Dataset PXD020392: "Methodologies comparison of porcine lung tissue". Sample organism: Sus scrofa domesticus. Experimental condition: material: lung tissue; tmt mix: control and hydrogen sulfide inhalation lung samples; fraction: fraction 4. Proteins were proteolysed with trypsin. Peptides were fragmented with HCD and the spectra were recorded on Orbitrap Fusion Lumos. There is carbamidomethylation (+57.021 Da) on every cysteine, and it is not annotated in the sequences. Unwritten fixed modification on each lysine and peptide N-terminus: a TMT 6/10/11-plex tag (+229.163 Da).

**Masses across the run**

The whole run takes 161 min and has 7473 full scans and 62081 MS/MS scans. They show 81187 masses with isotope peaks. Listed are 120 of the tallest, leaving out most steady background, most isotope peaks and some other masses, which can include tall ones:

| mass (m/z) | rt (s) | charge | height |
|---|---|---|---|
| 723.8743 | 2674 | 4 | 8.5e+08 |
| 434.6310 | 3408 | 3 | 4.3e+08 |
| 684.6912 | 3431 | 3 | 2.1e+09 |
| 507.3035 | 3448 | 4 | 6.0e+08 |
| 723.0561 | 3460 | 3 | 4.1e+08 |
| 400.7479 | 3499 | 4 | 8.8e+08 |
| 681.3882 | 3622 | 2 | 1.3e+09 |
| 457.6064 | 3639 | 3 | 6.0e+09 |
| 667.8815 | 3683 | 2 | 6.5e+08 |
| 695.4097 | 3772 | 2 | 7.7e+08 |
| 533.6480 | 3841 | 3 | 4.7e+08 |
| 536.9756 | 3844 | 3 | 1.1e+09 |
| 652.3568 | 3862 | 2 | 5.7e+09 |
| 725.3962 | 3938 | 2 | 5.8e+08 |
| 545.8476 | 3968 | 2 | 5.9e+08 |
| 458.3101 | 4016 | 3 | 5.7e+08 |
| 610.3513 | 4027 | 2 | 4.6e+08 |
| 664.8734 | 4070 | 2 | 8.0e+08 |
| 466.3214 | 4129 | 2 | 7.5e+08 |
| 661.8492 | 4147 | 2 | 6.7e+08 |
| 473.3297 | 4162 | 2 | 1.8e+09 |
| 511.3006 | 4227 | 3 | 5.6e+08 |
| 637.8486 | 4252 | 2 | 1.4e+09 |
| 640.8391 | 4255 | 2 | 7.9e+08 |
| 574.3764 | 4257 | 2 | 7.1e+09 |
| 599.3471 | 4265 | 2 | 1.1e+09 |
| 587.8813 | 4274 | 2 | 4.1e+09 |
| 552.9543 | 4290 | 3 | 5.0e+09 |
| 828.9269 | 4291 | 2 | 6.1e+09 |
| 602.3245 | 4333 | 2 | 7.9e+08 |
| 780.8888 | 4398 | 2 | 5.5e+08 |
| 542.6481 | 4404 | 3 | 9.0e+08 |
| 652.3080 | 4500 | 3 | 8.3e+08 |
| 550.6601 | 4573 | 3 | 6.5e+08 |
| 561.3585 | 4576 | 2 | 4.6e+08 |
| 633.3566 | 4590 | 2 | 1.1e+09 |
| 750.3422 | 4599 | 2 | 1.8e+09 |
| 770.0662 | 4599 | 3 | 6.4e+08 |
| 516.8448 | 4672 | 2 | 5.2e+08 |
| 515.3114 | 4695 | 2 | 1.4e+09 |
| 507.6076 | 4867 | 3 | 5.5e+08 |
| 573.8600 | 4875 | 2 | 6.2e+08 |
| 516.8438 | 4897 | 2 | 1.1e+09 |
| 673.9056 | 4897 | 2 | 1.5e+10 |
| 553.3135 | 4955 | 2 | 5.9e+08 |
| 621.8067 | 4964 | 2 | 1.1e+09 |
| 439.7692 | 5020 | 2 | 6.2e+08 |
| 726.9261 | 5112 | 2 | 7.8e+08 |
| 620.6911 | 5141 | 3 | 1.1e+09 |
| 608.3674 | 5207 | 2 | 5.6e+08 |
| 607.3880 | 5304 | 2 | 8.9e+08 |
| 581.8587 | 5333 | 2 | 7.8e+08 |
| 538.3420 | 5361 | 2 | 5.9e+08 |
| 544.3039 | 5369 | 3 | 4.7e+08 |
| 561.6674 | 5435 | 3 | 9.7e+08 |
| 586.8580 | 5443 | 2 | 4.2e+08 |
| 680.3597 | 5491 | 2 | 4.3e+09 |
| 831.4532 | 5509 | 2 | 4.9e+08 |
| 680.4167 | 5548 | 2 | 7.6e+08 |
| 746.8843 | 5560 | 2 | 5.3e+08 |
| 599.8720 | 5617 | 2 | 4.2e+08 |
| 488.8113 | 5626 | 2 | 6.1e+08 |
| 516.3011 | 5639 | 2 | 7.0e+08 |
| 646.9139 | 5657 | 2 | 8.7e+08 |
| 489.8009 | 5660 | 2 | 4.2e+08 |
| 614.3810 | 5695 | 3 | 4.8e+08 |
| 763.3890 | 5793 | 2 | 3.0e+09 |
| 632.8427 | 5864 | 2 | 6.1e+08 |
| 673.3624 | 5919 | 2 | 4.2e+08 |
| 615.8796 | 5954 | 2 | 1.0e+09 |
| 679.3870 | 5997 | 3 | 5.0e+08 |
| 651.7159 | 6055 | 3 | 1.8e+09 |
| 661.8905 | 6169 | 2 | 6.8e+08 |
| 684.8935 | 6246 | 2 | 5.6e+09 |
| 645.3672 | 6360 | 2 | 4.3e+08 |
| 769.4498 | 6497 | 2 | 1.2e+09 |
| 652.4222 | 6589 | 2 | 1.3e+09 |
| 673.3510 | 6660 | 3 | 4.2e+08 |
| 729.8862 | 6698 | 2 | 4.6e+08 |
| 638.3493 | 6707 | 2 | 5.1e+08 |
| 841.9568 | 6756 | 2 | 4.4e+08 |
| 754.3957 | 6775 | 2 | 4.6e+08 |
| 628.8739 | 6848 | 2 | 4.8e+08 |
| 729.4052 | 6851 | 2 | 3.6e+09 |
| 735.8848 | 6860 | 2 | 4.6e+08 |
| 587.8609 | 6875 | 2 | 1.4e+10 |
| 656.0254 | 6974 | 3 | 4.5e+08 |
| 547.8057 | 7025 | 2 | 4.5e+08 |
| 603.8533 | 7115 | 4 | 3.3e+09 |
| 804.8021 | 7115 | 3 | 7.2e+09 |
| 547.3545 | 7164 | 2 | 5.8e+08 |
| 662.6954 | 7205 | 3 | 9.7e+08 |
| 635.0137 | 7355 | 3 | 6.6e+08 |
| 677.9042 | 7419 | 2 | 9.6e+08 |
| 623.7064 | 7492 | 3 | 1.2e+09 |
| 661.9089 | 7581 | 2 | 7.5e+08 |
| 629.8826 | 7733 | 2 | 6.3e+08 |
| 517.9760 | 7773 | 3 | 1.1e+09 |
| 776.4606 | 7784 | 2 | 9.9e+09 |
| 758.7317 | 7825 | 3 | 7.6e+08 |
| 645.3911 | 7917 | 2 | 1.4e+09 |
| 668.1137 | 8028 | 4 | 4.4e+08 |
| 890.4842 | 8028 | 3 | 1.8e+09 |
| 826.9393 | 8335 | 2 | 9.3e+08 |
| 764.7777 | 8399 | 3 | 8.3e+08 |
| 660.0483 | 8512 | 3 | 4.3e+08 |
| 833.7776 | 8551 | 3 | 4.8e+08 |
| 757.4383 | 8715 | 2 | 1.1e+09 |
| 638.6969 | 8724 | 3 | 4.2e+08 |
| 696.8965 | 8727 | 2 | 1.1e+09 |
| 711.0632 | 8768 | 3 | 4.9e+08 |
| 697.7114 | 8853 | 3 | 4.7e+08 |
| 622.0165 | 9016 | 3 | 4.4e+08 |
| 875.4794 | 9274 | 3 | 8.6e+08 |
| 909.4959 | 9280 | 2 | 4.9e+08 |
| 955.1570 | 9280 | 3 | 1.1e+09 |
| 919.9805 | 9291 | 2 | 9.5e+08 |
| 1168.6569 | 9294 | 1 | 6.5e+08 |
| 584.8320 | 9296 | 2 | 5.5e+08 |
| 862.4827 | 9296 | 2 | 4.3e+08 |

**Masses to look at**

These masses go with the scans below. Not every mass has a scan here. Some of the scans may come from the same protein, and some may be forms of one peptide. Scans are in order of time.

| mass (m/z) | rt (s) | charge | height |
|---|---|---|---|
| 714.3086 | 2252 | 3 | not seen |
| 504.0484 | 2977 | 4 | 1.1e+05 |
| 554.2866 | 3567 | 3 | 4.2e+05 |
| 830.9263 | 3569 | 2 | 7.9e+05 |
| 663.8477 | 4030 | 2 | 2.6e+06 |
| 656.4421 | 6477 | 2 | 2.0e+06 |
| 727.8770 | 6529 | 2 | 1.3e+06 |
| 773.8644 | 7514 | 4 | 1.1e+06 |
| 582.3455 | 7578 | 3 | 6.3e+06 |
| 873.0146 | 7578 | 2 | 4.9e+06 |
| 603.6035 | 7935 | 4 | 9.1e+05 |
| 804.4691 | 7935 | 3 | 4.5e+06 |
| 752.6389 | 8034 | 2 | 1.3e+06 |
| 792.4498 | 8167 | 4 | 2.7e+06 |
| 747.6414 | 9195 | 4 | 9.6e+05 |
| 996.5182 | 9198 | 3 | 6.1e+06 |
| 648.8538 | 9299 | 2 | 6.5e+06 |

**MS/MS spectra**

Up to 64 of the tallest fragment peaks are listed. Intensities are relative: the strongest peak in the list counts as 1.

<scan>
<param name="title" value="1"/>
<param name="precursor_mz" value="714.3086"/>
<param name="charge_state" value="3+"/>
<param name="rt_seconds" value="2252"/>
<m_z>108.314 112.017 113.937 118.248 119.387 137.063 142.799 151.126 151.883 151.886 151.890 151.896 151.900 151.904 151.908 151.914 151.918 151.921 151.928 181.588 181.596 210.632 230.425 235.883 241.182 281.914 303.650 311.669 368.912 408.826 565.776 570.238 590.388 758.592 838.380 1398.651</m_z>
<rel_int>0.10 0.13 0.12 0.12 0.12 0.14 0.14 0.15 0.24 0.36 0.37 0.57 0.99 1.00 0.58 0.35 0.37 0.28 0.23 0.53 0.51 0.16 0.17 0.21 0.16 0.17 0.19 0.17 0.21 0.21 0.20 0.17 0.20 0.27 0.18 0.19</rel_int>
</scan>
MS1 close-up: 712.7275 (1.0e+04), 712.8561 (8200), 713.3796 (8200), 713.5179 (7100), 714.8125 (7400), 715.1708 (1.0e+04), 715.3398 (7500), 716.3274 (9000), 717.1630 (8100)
Leading candidate: no confident match

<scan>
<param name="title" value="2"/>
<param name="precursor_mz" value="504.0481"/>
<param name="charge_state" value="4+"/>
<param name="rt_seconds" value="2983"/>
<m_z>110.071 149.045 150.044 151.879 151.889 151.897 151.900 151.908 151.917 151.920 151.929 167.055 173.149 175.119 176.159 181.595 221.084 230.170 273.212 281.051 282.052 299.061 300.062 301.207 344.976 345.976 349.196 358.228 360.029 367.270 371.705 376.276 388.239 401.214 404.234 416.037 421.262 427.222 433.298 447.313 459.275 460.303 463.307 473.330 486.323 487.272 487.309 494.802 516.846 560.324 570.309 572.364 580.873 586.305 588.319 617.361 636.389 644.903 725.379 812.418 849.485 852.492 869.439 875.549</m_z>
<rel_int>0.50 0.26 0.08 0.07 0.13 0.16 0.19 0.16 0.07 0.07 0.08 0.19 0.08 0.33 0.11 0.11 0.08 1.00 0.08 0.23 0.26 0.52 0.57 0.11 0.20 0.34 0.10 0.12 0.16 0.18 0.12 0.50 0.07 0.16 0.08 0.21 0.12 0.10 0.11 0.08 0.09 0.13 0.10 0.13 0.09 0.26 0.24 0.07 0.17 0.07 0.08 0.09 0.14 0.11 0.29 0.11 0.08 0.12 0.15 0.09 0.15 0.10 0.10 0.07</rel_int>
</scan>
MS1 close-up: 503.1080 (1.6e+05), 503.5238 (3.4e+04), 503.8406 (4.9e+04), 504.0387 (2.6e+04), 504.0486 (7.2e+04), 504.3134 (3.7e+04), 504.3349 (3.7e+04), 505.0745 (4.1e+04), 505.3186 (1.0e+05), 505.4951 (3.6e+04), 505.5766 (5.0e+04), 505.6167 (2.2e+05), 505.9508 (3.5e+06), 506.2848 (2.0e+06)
Leading candidate: QETHQQLADKK 99%
Protein: Small ribosomal subunit protein uS5m (A0A480YLY2)
Interpreted peaks: 230.170: whole tag; 376.276: y1; 110.071: imm. H; 588.319: b3; 487.272: b2; 367.270: y2++; 516.846: y5++; 725.379: b4; 580.873: y6++; 460.303: y4++; 644.903: y7++; 358.228: b1; 427.222: b5++; 572.364: y6-NH3++; 459.275: a2; 570.309: b3-H2O; 636.389: y7-NH3++; 560.324: a3

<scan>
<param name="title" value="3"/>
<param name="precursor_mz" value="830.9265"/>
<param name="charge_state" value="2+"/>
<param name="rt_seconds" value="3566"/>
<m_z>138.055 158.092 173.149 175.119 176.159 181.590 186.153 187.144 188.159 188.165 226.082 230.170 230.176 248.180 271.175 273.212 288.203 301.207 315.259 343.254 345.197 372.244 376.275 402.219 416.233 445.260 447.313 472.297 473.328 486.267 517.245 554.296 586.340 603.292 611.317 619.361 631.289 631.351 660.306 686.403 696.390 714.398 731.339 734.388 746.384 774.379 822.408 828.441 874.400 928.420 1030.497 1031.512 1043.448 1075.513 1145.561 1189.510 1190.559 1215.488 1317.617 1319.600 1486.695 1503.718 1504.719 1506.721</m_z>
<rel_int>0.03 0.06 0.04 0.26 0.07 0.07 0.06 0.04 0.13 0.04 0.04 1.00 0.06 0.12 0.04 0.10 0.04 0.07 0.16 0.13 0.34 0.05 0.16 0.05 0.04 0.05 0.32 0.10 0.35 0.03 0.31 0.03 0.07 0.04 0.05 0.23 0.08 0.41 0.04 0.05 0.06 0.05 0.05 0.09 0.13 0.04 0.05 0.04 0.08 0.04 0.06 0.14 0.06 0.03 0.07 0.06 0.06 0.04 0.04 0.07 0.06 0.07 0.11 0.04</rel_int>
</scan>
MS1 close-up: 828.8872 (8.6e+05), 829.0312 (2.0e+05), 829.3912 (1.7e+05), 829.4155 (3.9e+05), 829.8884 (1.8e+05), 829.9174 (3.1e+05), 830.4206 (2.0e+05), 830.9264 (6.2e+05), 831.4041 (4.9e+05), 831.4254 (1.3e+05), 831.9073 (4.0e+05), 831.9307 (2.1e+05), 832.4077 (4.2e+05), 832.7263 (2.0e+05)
Leading candidate: IENQNSDGAGGTIR 99%
Protein: Zinc finger FYVE domain-containing protein 26 (ZFYVE26, A0A5G2QM52)
Interpreted peaks: 230.170: whole tag; 631.351: y7; 175.119: y1; 315.259: a1; 343.254: b1; 746.384: y8; 472.297: b2; 586.340: b3; 158.092: y1-NH3; 696.390: b4-H2O; 1030.497: b7; 714.398: b4; 822.408: p-NH3++; 686.403: a4; 271.175: y2-NH3; 828.441: b5; 288.203: y2; 486.267: y5-NH3; 1075.513: y11

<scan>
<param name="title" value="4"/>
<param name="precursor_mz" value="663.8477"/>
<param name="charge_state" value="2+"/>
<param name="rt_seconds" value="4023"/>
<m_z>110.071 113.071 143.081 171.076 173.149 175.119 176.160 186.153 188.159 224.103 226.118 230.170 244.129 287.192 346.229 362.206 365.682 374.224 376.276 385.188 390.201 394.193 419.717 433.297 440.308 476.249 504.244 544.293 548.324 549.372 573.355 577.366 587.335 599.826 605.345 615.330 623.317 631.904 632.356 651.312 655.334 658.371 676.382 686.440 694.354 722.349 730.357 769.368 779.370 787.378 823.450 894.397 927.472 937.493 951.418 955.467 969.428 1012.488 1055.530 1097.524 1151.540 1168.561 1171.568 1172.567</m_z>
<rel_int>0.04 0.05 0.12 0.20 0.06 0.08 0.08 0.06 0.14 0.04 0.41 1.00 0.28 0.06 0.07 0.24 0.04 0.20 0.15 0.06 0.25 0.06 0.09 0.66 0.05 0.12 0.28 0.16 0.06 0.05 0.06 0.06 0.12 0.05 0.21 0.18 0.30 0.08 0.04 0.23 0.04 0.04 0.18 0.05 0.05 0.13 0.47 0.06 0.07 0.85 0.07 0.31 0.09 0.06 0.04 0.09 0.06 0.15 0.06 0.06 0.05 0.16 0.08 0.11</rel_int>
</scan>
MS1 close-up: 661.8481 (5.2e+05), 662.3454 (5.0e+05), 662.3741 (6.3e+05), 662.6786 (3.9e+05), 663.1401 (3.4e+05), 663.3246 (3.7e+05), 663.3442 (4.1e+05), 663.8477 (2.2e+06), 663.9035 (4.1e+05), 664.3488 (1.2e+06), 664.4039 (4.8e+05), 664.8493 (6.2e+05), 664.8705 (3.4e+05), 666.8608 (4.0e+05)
Leading candidate: CNFAGDGK 99%
Protein: Arpin (A0A4X1U1H5)
Interpreted peaks: 230.170: whole tag; 433.297: y2; 894.397: b6; 623.317: a3; 504.244: b2; 390.201: b1; 362.206: a1; 651.312: b3; 605.345: y4; 676.382: y5; 376.276: y1; 722.349: b4; 476.249: a2; 587.335: y4-H2O; 823.450: y6; 779.370: b5; 937.493: y7; 548.324: y3; 694.354: a4; 655.334: p-NH3++; 658.371: y5-H2O; 951.418: b7

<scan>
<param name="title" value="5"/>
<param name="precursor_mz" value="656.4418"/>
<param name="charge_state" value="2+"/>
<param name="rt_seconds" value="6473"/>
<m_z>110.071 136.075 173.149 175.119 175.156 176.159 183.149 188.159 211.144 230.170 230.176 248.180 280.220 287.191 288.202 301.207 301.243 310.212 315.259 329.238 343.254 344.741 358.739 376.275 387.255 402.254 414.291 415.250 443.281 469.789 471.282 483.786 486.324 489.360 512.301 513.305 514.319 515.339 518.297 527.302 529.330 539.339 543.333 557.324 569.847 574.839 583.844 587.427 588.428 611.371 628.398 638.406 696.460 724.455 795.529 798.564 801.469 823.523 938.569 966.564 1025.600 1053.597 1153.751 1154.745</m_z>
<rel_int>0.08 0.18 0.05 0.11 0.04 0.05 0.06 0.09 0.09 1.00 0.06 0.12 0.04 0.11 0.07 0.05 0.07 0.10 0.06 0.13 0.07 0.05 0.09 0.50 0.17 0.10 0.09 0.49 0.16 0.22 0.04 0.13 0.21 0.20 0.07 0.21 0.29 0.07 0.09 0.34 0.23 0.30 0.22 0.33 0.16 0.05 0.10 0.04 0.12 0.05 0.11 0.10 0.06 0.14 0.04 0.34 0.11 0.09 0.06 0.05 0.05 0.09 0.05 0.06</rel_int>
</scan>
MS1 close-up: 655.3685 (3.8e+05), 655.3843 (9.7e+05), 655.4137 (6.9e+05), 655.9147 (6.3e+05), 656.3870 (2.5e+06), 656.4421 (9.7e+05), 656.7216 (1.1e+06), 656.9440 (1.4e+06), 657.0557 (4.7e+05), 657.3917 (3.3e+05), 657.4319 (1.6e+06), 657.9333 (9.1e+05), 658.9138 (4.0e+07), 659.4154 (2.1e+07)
Leading candidate: GQVPLVIK 99%
Protein: Cullin associated and neddylation dissociated 2 (putative) (CAND2, A0A8D1LCC4)
Interpreted peaks: 230.170: whole tag; 376.275: y1; 415.250: b2; 798.564: y5; 514.319: b3; 486.324: a3; 489.360: y2; 387.255: a2; 724.455: b5; 588.428: y3; 287.191: b1; 310.212: int(VPL); 823.523: b6; 696.460: a5; 611.371: b4; 795.529: a6
Further peaks fit a co-eluting peptide: KESYSIYVYK, charge 3, m/z 656.39; its peaks: 539.339: y2; 638.406: y3; 801.469: y4; 966.564: b4; 1053.597: b5

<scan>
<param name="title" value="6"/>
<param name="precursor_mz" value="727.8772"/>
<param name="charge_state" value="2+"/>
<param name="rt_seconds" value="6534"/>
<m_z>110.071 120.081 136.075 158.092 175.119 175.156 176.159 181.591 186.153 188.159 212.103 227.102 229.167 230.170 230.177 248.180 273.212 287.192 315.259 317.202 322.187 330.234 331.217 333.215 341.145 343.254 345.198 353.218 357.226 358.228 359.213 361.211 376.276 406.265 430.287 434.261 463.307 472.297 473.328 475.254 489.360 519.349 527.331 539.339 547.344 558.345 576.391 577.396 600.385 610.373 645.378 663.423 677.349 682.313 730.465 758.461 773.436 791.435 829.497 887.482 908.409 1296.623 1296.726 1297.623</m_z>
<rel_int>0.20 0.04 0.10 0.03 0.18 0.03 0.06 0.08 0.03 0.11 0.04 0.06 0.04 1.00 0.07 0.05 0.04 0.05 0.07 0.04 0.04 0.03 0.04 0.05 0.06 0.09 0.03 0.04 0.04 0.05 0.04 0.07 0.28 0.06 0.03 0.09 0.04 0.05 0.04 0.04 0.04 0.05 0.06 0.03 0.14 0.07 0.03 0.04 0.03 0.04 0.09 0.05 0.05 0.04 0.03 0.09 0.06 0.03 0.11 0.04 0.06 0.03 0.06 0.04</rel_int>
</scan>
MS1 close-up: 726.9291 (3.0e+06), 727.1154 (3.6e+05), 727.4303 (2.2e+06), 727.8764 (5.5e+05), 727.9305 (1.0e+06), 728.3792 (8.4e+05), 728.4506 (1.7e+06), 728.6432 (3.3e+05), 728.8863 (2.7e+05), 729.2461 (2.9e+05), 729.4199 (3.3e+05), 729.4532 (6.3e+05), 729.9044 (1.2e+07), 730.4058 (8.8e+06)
Leading candidate: GFLPENYTER 99%
Protein: Ubiquitin-associated and SH3 domain-containing protein A (A0A4X1TDT3)
Interpreted peaks: 230.170: whole tag; 175.119: y1; 547.344: b3; 136.075: imm. Y; 434.261: b2; 773.436: b5; 406.265: a2; 908.409: y7; 287.192: b1; 519.349: a3; 682.313: y5; 887.482: b6; 120.081: imm. F; 158.092: y1-NH3

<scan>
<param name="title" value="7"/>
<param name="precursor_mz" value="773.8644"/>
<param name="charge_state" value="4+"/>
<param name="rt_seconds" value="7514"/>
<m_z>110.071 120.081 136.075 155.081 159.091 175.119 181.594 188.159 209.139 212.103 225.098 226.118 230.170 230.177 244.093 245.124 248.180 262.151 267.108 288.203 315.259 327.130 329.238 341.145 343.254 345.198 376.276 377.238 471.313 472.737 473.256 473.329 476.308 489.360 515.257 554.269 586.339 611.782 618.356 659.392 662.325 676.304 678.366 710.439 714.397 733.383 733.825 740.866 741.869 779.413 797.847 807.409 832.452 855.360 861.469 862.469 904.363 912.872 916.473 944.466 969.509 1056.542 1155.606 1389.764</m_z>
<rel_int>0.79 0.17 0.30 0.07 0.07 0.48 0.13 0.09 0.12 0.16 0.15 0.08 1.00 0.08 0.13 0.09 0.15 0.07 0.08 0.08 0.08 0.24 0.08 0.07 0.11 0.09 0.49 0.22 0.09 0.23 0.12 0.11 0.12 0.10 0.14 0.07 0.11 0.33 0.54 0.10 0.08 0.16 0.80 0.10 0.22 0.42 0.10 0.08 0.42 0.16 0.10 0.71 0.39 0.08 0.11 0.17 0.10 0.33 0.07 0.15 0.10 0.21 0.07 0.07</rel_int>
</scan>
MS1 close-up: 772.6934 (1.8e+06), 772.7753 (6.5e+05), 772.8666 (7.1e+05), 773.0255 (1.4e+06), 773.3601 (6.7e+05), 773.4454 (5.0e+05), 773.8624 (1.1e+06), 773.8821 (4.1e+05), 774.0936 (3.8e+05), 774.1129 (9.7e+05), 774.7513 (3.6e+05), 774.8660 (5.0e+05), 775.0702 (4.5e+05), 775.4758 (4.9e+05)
Leading candidate: FVSDEHYDENEDDLVSHVDGSVISR 99%
Protein: Nectin-3 (NECTIN3, A0A8D0MVB7)
Interpreted peaks: 230.170: whole tag; 678.366: b4; 110.071: imm. H; 807.409: b5; 618.356: y6; 175.119: y1; 733.383: y7; 832.452: y8; 912.872: b13++; 611.782: b8++; 136.075: imm. Y; 472.737: b6++; 377.238: b1; 1056.542: y10; 120.081: imm. F; 676.304: b9++; 779.413: a5; 225.098: int(SH); 944.466: b6; 244.093: int(EN); 476.308: b2; 904.363: b13-NH3++; 969.509: y9; 797.847: b11++; 245.124: y2-NH3; 740.866: y14-H2O++; 267.108: int(EH); 855.360: b12++; 262.151: y2; 1155.606: y11; 554.269: b7++; 916.473: a6

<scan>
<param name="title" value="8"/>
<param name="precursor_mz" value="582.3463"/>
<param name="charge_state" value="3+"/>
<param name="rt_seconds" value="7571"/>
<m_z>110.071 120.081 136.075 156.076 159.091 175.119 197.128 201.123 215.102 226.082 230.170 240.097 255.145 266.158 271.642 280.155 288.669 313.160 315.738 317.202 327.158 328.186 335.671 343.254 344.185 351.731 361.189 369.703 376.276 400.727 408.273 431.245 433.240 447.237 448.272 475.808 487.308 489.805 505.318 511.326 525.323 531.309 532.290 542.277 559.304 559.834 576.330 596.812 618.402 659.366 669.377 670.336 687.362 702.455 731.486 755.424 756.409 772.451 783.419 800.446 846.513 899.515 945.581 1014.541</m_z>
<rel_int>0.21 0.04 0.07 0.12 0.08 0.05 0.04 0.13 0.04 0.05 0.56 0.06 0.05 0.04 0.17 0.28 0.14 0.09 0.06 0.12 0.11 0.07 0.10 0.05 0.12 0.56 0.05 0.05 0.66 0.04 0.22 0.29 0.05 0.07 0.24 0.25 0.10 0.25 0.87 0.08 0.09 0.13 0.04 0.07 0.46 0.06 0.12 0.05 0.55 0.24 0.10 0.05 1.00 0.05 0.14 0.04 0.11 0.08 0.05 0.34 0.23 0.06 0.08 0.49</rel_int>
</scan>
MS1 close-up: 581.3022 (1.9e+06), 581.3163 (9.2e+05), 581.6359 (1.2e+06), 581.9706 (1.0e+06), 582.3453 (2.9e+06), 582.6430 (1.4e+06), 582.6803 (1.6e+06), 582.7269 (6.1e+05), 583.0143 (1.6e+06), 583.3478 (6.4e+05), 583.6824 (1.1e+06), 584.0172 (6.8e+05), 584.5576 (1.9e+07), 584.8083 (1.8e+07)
Leading candidate: SNQQLVDIIEK 99%
Protein: Proteasome activator complex subunit 3 (PSME3, P61291)
Interpreted peaks: 687.362: b4; 505.318: y2; 376.276: y1; 230.170: whole tag; 618.402: y3; 1014.541: b7; 559.304: b3; 800.446: b5; 431.245: b2; 659.366: a4; 846.513: y5; 731.486: y4; 531.309: a3; 317.202: b1; 487.308: y2-H2O; 772.451: a5; 945.581: y6; 328.186: int(LVD); 542.277: b3-NH3; 899.515: b6; 670.336: b4-NH3; 783.419: b5-NH3; 215.102: int(VD)

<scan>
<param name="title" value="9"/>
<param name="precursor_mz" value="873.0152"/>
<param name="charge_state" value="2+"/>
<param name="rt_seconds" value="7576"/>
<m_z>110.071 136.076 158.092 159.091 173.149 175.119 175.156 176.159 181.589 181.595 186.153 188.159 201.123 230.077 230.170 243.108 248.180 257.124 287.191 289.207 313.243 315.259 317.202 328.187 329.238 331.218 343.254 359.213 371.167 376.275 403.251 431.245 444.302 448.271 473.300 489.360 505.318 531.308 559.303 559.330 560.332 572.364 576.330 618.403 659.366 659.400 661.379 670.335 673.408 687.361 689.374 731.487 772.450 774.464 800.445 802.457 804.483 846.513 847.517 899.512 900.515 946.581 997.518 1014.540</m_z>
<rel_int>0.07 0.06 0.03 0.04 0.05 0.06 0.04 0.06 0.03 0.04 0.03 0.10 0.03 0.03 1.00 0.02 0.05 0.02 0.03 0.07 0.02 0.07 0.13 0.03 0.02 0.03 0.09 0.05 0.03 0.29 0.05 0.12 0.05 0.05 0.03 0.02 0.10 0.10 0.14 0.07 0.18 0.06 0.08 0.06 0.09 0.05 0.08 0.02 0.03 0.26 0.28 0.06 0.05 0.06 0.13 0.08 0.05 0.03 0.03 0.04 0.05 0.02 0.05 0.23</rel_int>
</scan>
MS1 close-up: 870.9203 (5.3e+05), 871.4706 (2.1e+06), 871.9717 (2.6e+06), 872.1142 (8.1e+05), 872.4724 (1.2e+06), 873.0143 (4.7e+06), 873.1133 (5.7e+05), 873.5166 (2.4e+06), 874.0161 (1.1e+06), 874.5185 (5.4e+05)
The same neutral mass as scan 8, in a different charge state and at about the same time. Recurring here: that scan's b5, b6, b7, y1, y2, y3, y4 and y5.
Leading candidate: SNQQLVDIIEK 99%
Protein: Proteasome activator complex subunit 3 (PSME3, P61291)
Interpreted peaks: 230.170: whole tag; 376.275: y1; 687.361: b4; 1014.540: b7; 559.303: b3; 800.445: b5; 317.202: b1; 431.245: b2; 505.318: y2; 531.308: a3; 659.366: a4; 289.207: a1; 618.403: y3; 731.487: y4; 997.518: b7-NH3; 772.450: a5; 403.251: a2; 899.512: b6; 371.167: int(NQQ); 846.513: y5; 328.187: int(LVD); 670.335: b4-NH3

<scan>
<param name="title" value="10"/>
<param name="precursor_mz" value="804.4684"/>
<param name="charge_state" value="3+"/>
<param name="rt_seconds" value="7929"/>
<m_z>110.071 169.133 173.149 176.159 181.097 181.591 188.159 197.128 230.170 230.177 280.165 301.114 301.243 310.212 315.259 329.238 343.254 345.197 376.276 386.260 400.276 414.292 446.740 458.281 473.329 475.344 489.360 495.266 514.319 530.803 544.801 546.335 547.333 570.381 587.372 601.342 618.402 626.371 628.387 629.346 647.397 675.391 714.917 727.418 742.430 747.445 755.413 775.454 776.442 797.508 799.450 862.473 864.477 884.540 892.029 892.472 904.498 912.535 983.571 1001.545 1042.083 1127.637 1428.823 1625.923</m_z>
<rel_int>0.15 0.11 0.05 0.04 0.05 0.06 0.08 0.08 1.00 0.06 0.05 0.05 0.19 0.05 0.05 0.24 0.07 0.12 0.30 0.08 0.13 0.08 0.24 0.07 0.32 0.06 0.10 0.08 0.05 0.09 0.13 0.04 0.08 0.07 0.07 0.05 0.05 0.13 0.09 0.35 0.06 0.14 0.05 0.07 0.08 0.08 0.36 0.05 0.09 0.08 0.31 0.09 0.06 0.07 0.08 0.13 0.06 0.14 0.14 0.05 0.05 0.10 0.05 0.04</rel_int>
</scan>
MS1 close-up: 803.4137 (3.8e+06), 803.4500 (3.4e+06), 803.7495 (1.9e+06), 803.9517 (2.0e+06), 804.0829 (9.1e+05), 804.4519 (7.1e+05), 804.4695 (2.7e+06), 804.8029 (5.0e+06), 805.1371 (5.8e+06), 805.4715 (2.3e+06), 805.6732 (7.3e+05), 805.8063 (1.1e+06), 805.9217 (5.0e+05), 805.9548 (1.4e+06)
Leading candidate: VGQDLGIAPTVIRDEELK 99%
Protein: Aminopeptidase like 1 (NPEPL1, A0A8D0MFP7)
Interpreted peaks: 230.170: whole tag; 629.346: b4; 799.450: b6; 376.276: y1; 329.238: b1; 301.243: a1; 912.535: b7; 983.571: b8; 489.360: y2; 862.473: y5; 742.430: b5; 747.445: y4; 386.260: b2; 892.029: y14++; 884.540: a7; 1001.545: y6-NH3; 514.319: b3; 301.114: int(GQD); 1042.083: y17++; 1428.823: y10; 618.402: y3; 714.917: y10++
Further peaks fit a co-eluting peptide: VAPEEHPVLLTEAPLNPK, charge 3, m/z 804.80; its peaks: 400.276: b2; 473.329: y2; 587.372: y3; 626.371: b4; 755.413: b5; 797.508: y5; 892.472: b6

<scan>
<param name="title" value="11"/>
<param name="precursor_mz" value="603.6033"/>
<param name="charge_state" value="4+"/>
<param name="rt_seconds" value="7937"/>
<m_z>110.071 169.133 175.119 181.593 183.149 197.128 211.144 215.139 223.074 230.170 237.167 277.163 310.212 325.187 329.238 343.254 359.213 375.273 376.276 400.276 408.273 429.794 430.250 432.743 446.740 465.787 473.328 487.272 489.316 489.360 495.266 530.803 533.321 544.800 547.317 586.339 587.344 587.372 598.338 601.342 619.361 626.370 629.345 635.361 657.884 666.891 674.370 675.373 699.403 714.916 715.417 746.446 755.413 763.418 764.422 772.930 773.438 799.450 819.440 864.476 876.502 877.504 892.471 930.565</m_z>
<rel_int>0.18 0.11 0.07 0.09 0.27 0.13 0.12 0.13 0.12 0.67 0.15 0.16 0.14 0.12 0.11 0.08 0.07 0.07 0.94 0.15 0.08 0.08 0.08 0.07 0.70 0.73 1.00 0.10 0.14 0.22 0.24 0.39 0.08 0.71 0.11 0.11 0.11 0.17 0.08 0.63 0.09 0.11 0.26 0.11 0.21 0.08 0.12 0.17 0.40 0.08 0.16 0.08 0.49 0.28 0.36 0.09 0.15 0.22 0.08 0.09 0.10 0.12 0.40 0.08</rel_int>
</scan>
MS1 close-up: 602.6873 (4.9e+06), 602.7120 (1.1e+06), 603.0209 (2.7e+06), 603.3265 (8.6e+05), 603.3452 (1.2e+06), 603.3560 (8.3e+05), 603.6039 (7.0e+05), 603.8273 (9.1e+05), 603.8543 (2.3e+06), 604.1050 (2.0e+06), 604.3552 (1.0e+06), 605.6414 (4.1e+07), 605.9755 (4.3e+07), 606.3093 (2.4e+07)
Same neutral mass as scan 10, at another charge and at about the same time. Shared peaks include scan 10's b1, b4, b6, y1, y2 and y10++.
Leading candidate: VGQDLGIAPTVIRDEELK 90%
Protein: Aminopeptidase like 1 (NPEPL1, A0A8D0MFP7)
Interpreted peaks: 376.276: y1; 230.170: whole tag; 629.345: b4; 799.450: b6; 489.360: y2; 329.238: b1; 714.916: y10++
Further peaks fit a co-eluting peptide: VAPEEHPVLLTEAPLNPK, charge 4, m/z 603.85; its peaks: 400.276: b2; 473.328: y2; 587.372: y3; 626.370: b4; 755.413: b5; 892.471: b6

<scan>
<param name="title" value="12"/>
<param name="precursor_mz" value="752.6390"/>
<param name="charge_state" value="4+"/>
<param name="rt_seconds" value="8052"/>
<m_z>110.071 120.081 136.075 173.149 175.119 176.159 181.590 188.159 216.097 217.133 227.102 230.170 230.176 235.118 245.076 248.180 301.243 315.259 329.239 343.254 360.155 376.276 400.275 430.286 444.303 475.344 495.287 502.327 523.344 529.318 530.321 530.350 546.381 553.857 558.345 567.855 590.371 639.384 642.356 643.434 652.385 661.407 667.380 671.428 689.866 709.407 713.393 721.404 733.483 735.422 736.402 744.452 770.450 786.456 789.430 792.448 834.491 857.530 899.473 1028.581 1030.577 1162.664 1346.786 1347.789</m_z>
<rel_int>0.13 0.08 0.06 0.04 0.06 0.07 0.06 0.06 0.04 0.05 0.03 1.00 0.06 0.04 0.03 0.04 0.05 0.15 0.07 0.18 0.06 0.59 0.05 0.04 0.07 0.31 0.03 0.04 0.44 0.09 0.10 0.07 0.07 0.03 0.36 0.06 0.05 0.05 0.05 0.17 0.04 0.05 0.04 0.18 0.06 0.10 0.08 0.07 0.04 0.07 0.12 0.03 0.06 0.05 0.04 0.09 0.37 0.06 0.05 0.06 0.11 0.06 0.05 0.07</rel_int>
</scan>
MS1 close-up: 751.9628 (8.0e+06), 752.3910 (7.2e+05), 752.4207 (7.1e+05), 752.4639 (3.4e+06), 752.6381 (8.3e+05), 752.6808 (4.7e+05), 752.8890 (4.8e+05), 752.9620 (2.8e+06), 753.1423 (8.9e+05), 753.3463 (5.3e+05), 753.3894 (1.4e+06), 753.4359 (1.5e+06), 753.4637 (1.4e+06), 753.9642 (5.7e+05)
Leading candidate: LELSNLEIPHQGVQMEGDGFSHAIR selected as M+1 25%; else ASVTGYFSANDHNVVNM[+15.9949]PPVADVK selected as M+1 20%
Different peptides fit this precursor.
Protein: Mediator of RNA polymerase II transcription subunit 14 (MED14, F1RX18), if the peptide is right
Interpreted peaks (top candidate): 230.170: whole tag; 343.254: b1; 315.259: a1; 110.071: imm. H; 120.081: imm. F; 444.303: a2; 175.119: y1; 1028.581: b7; 786.456: b5

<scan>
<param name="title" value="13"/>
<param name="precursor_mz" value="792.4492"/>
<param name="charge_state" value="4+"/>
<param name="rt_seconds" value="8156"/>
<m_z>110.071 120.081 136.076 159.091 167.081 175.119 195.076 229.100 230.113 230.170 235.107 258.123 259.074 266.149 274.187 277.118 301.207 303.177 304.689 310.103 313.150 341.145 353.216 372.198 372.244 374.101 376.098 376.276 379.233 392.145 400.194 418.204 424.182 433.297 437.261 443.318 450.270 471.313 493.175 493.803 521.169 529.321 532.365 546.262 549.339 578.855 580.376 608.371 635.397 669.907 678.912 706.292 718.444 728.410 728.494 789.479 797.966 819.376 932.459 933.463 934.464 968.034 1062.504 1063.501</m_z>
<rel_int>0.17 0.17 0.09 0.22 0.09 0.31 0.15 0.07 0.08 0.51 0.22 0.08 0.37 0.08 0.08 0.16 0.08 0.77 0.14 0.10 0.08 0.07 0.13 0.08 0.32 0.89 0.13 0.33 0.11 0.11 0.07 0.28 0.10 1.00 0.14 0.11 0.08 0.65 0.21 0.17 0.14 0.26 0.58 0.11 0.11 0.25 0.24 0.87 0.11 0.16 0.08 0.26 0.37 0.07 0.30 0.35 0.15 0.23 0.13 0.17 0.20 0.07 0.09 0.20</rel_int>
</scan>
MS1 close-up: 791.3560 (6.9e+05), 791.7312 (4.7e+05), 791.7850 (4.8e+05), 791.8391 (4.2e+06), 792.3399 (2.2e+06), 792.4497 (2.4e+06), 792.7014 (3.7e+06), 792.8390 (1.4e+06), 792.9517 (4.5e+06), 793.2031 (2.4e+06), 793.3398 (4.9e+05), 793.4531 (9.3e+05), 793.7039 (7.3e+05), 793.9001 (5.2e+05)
Leading candidate: AAVHPPALAVLSHTPDGATQTIAWVGK 99%
Protein: Aminopeptidase like 1 (NPEPL1, A0A8D0MFP7)
Interpreted peaks: 433.297: y2; 608.371: b4; 471.313: b3; 532.365: y3; 230.170: whole tag; 718.444: y4; 789.479: y5; 376.276: y1; 372.244: b2; 529.321: b9++; 578.855: b10++; 580.376: a4; 159.091: imm. W; 110.071: imm. H; 493.803: b8++; 669.907: b12-H2O++; 797.966: b14++; 304.689: b4++; 437.261: b7++; 353.216: b5++; 443.318: a3; 549.339: int(PPALAV); 635.397: b11++; 379.233: int(PPAL); 678.912: b12++; 230.113: int(TQ); 266.149: int(PPA); 450.270: int(PPALA); 301.207: b1; 258.123: int(AW); 968.034: b18++; 341.145: int(PDGA)

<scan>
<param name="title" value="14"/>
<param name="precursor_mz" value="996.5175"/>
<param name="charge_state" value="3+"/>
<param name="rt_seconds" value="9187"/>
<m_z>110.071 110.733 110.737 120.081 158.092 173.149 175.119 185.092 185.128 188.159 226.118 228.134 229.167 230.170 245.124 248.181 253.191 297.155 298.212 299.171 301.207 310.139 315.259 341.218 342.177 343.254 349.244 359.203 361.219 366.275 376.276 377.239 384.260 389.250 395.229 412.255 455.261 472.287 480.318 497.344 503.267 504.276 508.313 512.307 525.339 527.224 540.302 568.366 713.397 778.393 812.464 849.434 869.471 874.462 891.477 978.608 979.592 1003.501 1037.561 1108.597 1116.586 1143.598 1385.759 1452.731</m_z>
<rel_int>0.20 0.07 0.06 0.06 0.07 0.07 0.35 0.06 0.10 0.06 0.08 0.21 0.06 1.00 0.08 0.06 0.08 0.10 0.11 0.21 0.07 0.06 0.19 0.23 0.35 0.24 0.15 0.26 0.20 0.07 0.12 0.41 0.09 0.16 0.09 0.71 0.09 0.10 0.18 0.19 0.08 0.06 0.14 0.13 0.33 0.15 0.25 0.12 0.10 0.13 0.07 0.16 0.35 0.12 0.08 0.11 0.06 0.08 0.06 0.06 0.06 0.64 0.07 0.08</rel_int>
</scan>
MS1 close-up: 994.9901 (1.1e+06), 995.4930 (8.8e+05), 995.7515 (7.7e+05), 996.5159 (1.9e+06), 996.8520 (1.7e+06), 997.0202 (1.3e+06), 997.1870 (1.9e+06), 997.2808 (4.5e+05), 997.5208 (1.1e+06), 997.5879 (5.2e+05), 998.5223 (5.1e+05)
Leading candidate: LPGAWDPAAHQGGDGVLLEGELVDVSR 90%
Protein: Arpin (A0A4X1U1H5)
Interpreted peaks: 230.170: whole tag; 869.471: b6; 175.119: y1; 343.254: b1; 361.219: y3; 110.071: imm. H; 315.259: a1; 527.224: int(PGAWD); 568.366: b4; 874.462: y8; 245.124: y2-NH3; 1003.501: y9; 226.118: int(PGA); 158.092: y1-NH3; 1385.759: y13; 1108.597: b9; 1037.561: b8; 1116.586: y10

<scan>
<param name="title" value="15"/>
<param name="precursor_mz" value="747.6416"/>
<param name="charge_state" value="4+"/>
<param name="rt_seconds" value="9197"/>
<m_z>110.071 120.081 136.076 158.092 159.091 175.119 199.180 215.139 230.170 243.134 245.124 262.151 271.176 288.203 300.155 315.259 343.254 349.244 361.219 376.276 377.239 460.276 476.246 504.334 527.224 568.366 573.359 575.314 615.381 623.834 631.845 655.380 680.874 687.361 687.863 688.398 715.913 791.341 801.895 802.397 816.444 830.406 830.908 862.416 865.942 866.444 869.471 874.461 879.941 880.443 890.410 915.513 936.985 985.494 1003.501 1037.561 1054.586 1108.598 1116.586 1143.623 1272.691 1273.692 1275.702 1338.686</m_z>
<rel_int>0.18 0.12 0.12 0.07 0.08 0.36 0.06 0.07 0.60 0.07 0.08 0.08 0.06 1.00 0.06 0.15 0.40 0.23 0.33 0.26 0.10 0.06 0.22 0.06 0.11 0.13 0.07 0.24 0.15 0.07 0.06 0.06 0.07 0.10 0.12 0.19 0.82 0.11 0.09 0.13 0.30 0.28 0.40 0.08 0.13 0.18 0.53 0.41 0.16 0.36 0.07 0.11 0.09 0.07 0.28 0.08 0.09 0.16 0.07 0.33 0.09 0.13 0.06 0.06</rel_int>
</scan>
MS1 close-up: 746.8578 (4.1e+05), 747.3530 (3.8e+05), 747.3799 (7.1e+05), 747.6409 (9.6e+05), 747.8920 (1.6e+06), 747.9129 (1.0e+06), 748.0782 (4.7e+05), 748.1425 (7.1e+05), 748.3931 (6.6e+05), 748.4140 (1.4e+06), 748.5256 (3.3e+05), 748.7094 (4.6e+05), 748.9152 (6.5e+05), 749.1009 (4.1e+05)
The same neutral mass as scan 14, at another charge and at about the same time. Recurring here: that scan's b6, b8, b9, y1, y3, y8, y9 and y10.
Leading candidate: LPGAWDPAAHQGGDGVLLEGELVDVSR 99%
Protein: Arpin (A0A4X1U1H5)
Interpreted peaks: 230.170: whole tag; 869.471: b6; 874.461: y8; 343.254: b1; 830.908: b15++ isotope; 175.119: y1; 361.219: y3; 830.406: b15++; 1003.501: y9; 575.314: y5; 476.246: y4; 688.398: y6; 110.071: imm. H; 1108.598: b9; 879.941: b16++; 315.259: a1; 568.366: b4; 802.397: b14++ isotope; 687.863: b11++ isotope; 527.224: int(PGAWD); 687.361: b11++; 801.895: b14++; 245.124: y2-NH3; 262.151: y2; 1037.561: b8; 159.091: imm. W; 1116.586: y10; 985.494: y9-H2O; 158.092: y1-NH3; 300.155: int(LEG)

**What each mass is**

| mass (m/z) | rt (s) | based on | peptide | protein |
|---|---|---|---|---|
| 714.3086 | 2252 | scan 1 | unassigned | - |
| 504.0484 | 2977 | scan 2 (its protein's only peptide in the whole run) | QETHQQLADKK | Small ribosomal subunit protein uS5m (A0A480YLY2) (rests on one peptide) |
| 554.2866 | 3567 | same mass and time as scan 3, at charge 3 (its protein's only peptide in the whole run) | IENQNSDGAGGTIR | ZFYVE26 (rests on one peptide) |
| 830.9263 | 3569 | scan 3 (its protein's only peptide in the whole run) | IENQNSDGAGGTIR | ZFYVE26 (rests on one peptide) |
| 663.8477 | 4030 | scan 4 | CNFAGDGK | Arpin (A0A4X1U1H5) |
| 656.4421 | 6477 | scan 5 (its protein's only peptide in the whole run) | GQVPLVIK | CAND2 (rests on one peptide) |
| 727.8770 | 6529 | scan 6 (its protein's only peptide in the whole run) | GFLPENYTER | Ubiquitin-associated and SH3 domain-containing protein A (A0A4X1TDT3) (rests on one peptide) |
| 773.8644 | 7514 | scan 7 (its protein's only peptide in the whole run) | FVSDEHYDENEDDLVSHVDGSVISR | NECTIN3 (rests on one peptide) |
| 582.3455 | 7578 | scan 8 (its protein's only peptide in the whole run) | SNQQLVDIIEK | PSME3 (rests on one peptide) |
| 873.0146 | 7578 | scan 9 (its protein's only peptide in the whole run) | SNQQLVDIIEK | PSME3 (rests on one peptide) |
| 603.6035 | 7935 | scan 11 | VGQDLGIAPTVIRDEELK | NPEPL1 |
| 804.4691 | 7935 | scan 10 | VGQDLGIAPTVIRDEELK | NPEPL1 |
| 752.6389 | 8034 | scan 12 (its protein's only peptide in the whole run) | LELSNLEIPHQGVQMEGDGFSHAIR selected as M+1 (only a guess) | MED14, if the peptide is right (rests on one peptide) |
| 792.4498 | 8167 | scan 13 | AAVHPPALAVLSHTPDGATQTIAWVGK | NPEPL1 |
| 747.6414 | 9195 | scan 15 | LPGAWDPAAHQGGDGVLLEGELVDVSR | Arpin (A0A4X1U1H5) |
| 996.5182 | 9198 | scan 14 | LPGAWDPAAHQGGDGVLLEGELVDVSR | Arpin (A0A4X1U1H5) |
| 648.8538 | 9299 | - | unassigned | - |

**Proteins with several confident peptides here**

- Scans 4, 14 and 15: 2 peptides of Arpin (A0A4X1U1H5). These scans cover residues 20-46 and 183-190 of its 268 residues.
- Scans 10, 11 and 13: 2 peptides of Aminopeptidase like 1 (NPEPL1, A0A8D0MFP7). These scans cover residues 212-229 and 242-268 of its 531 residues.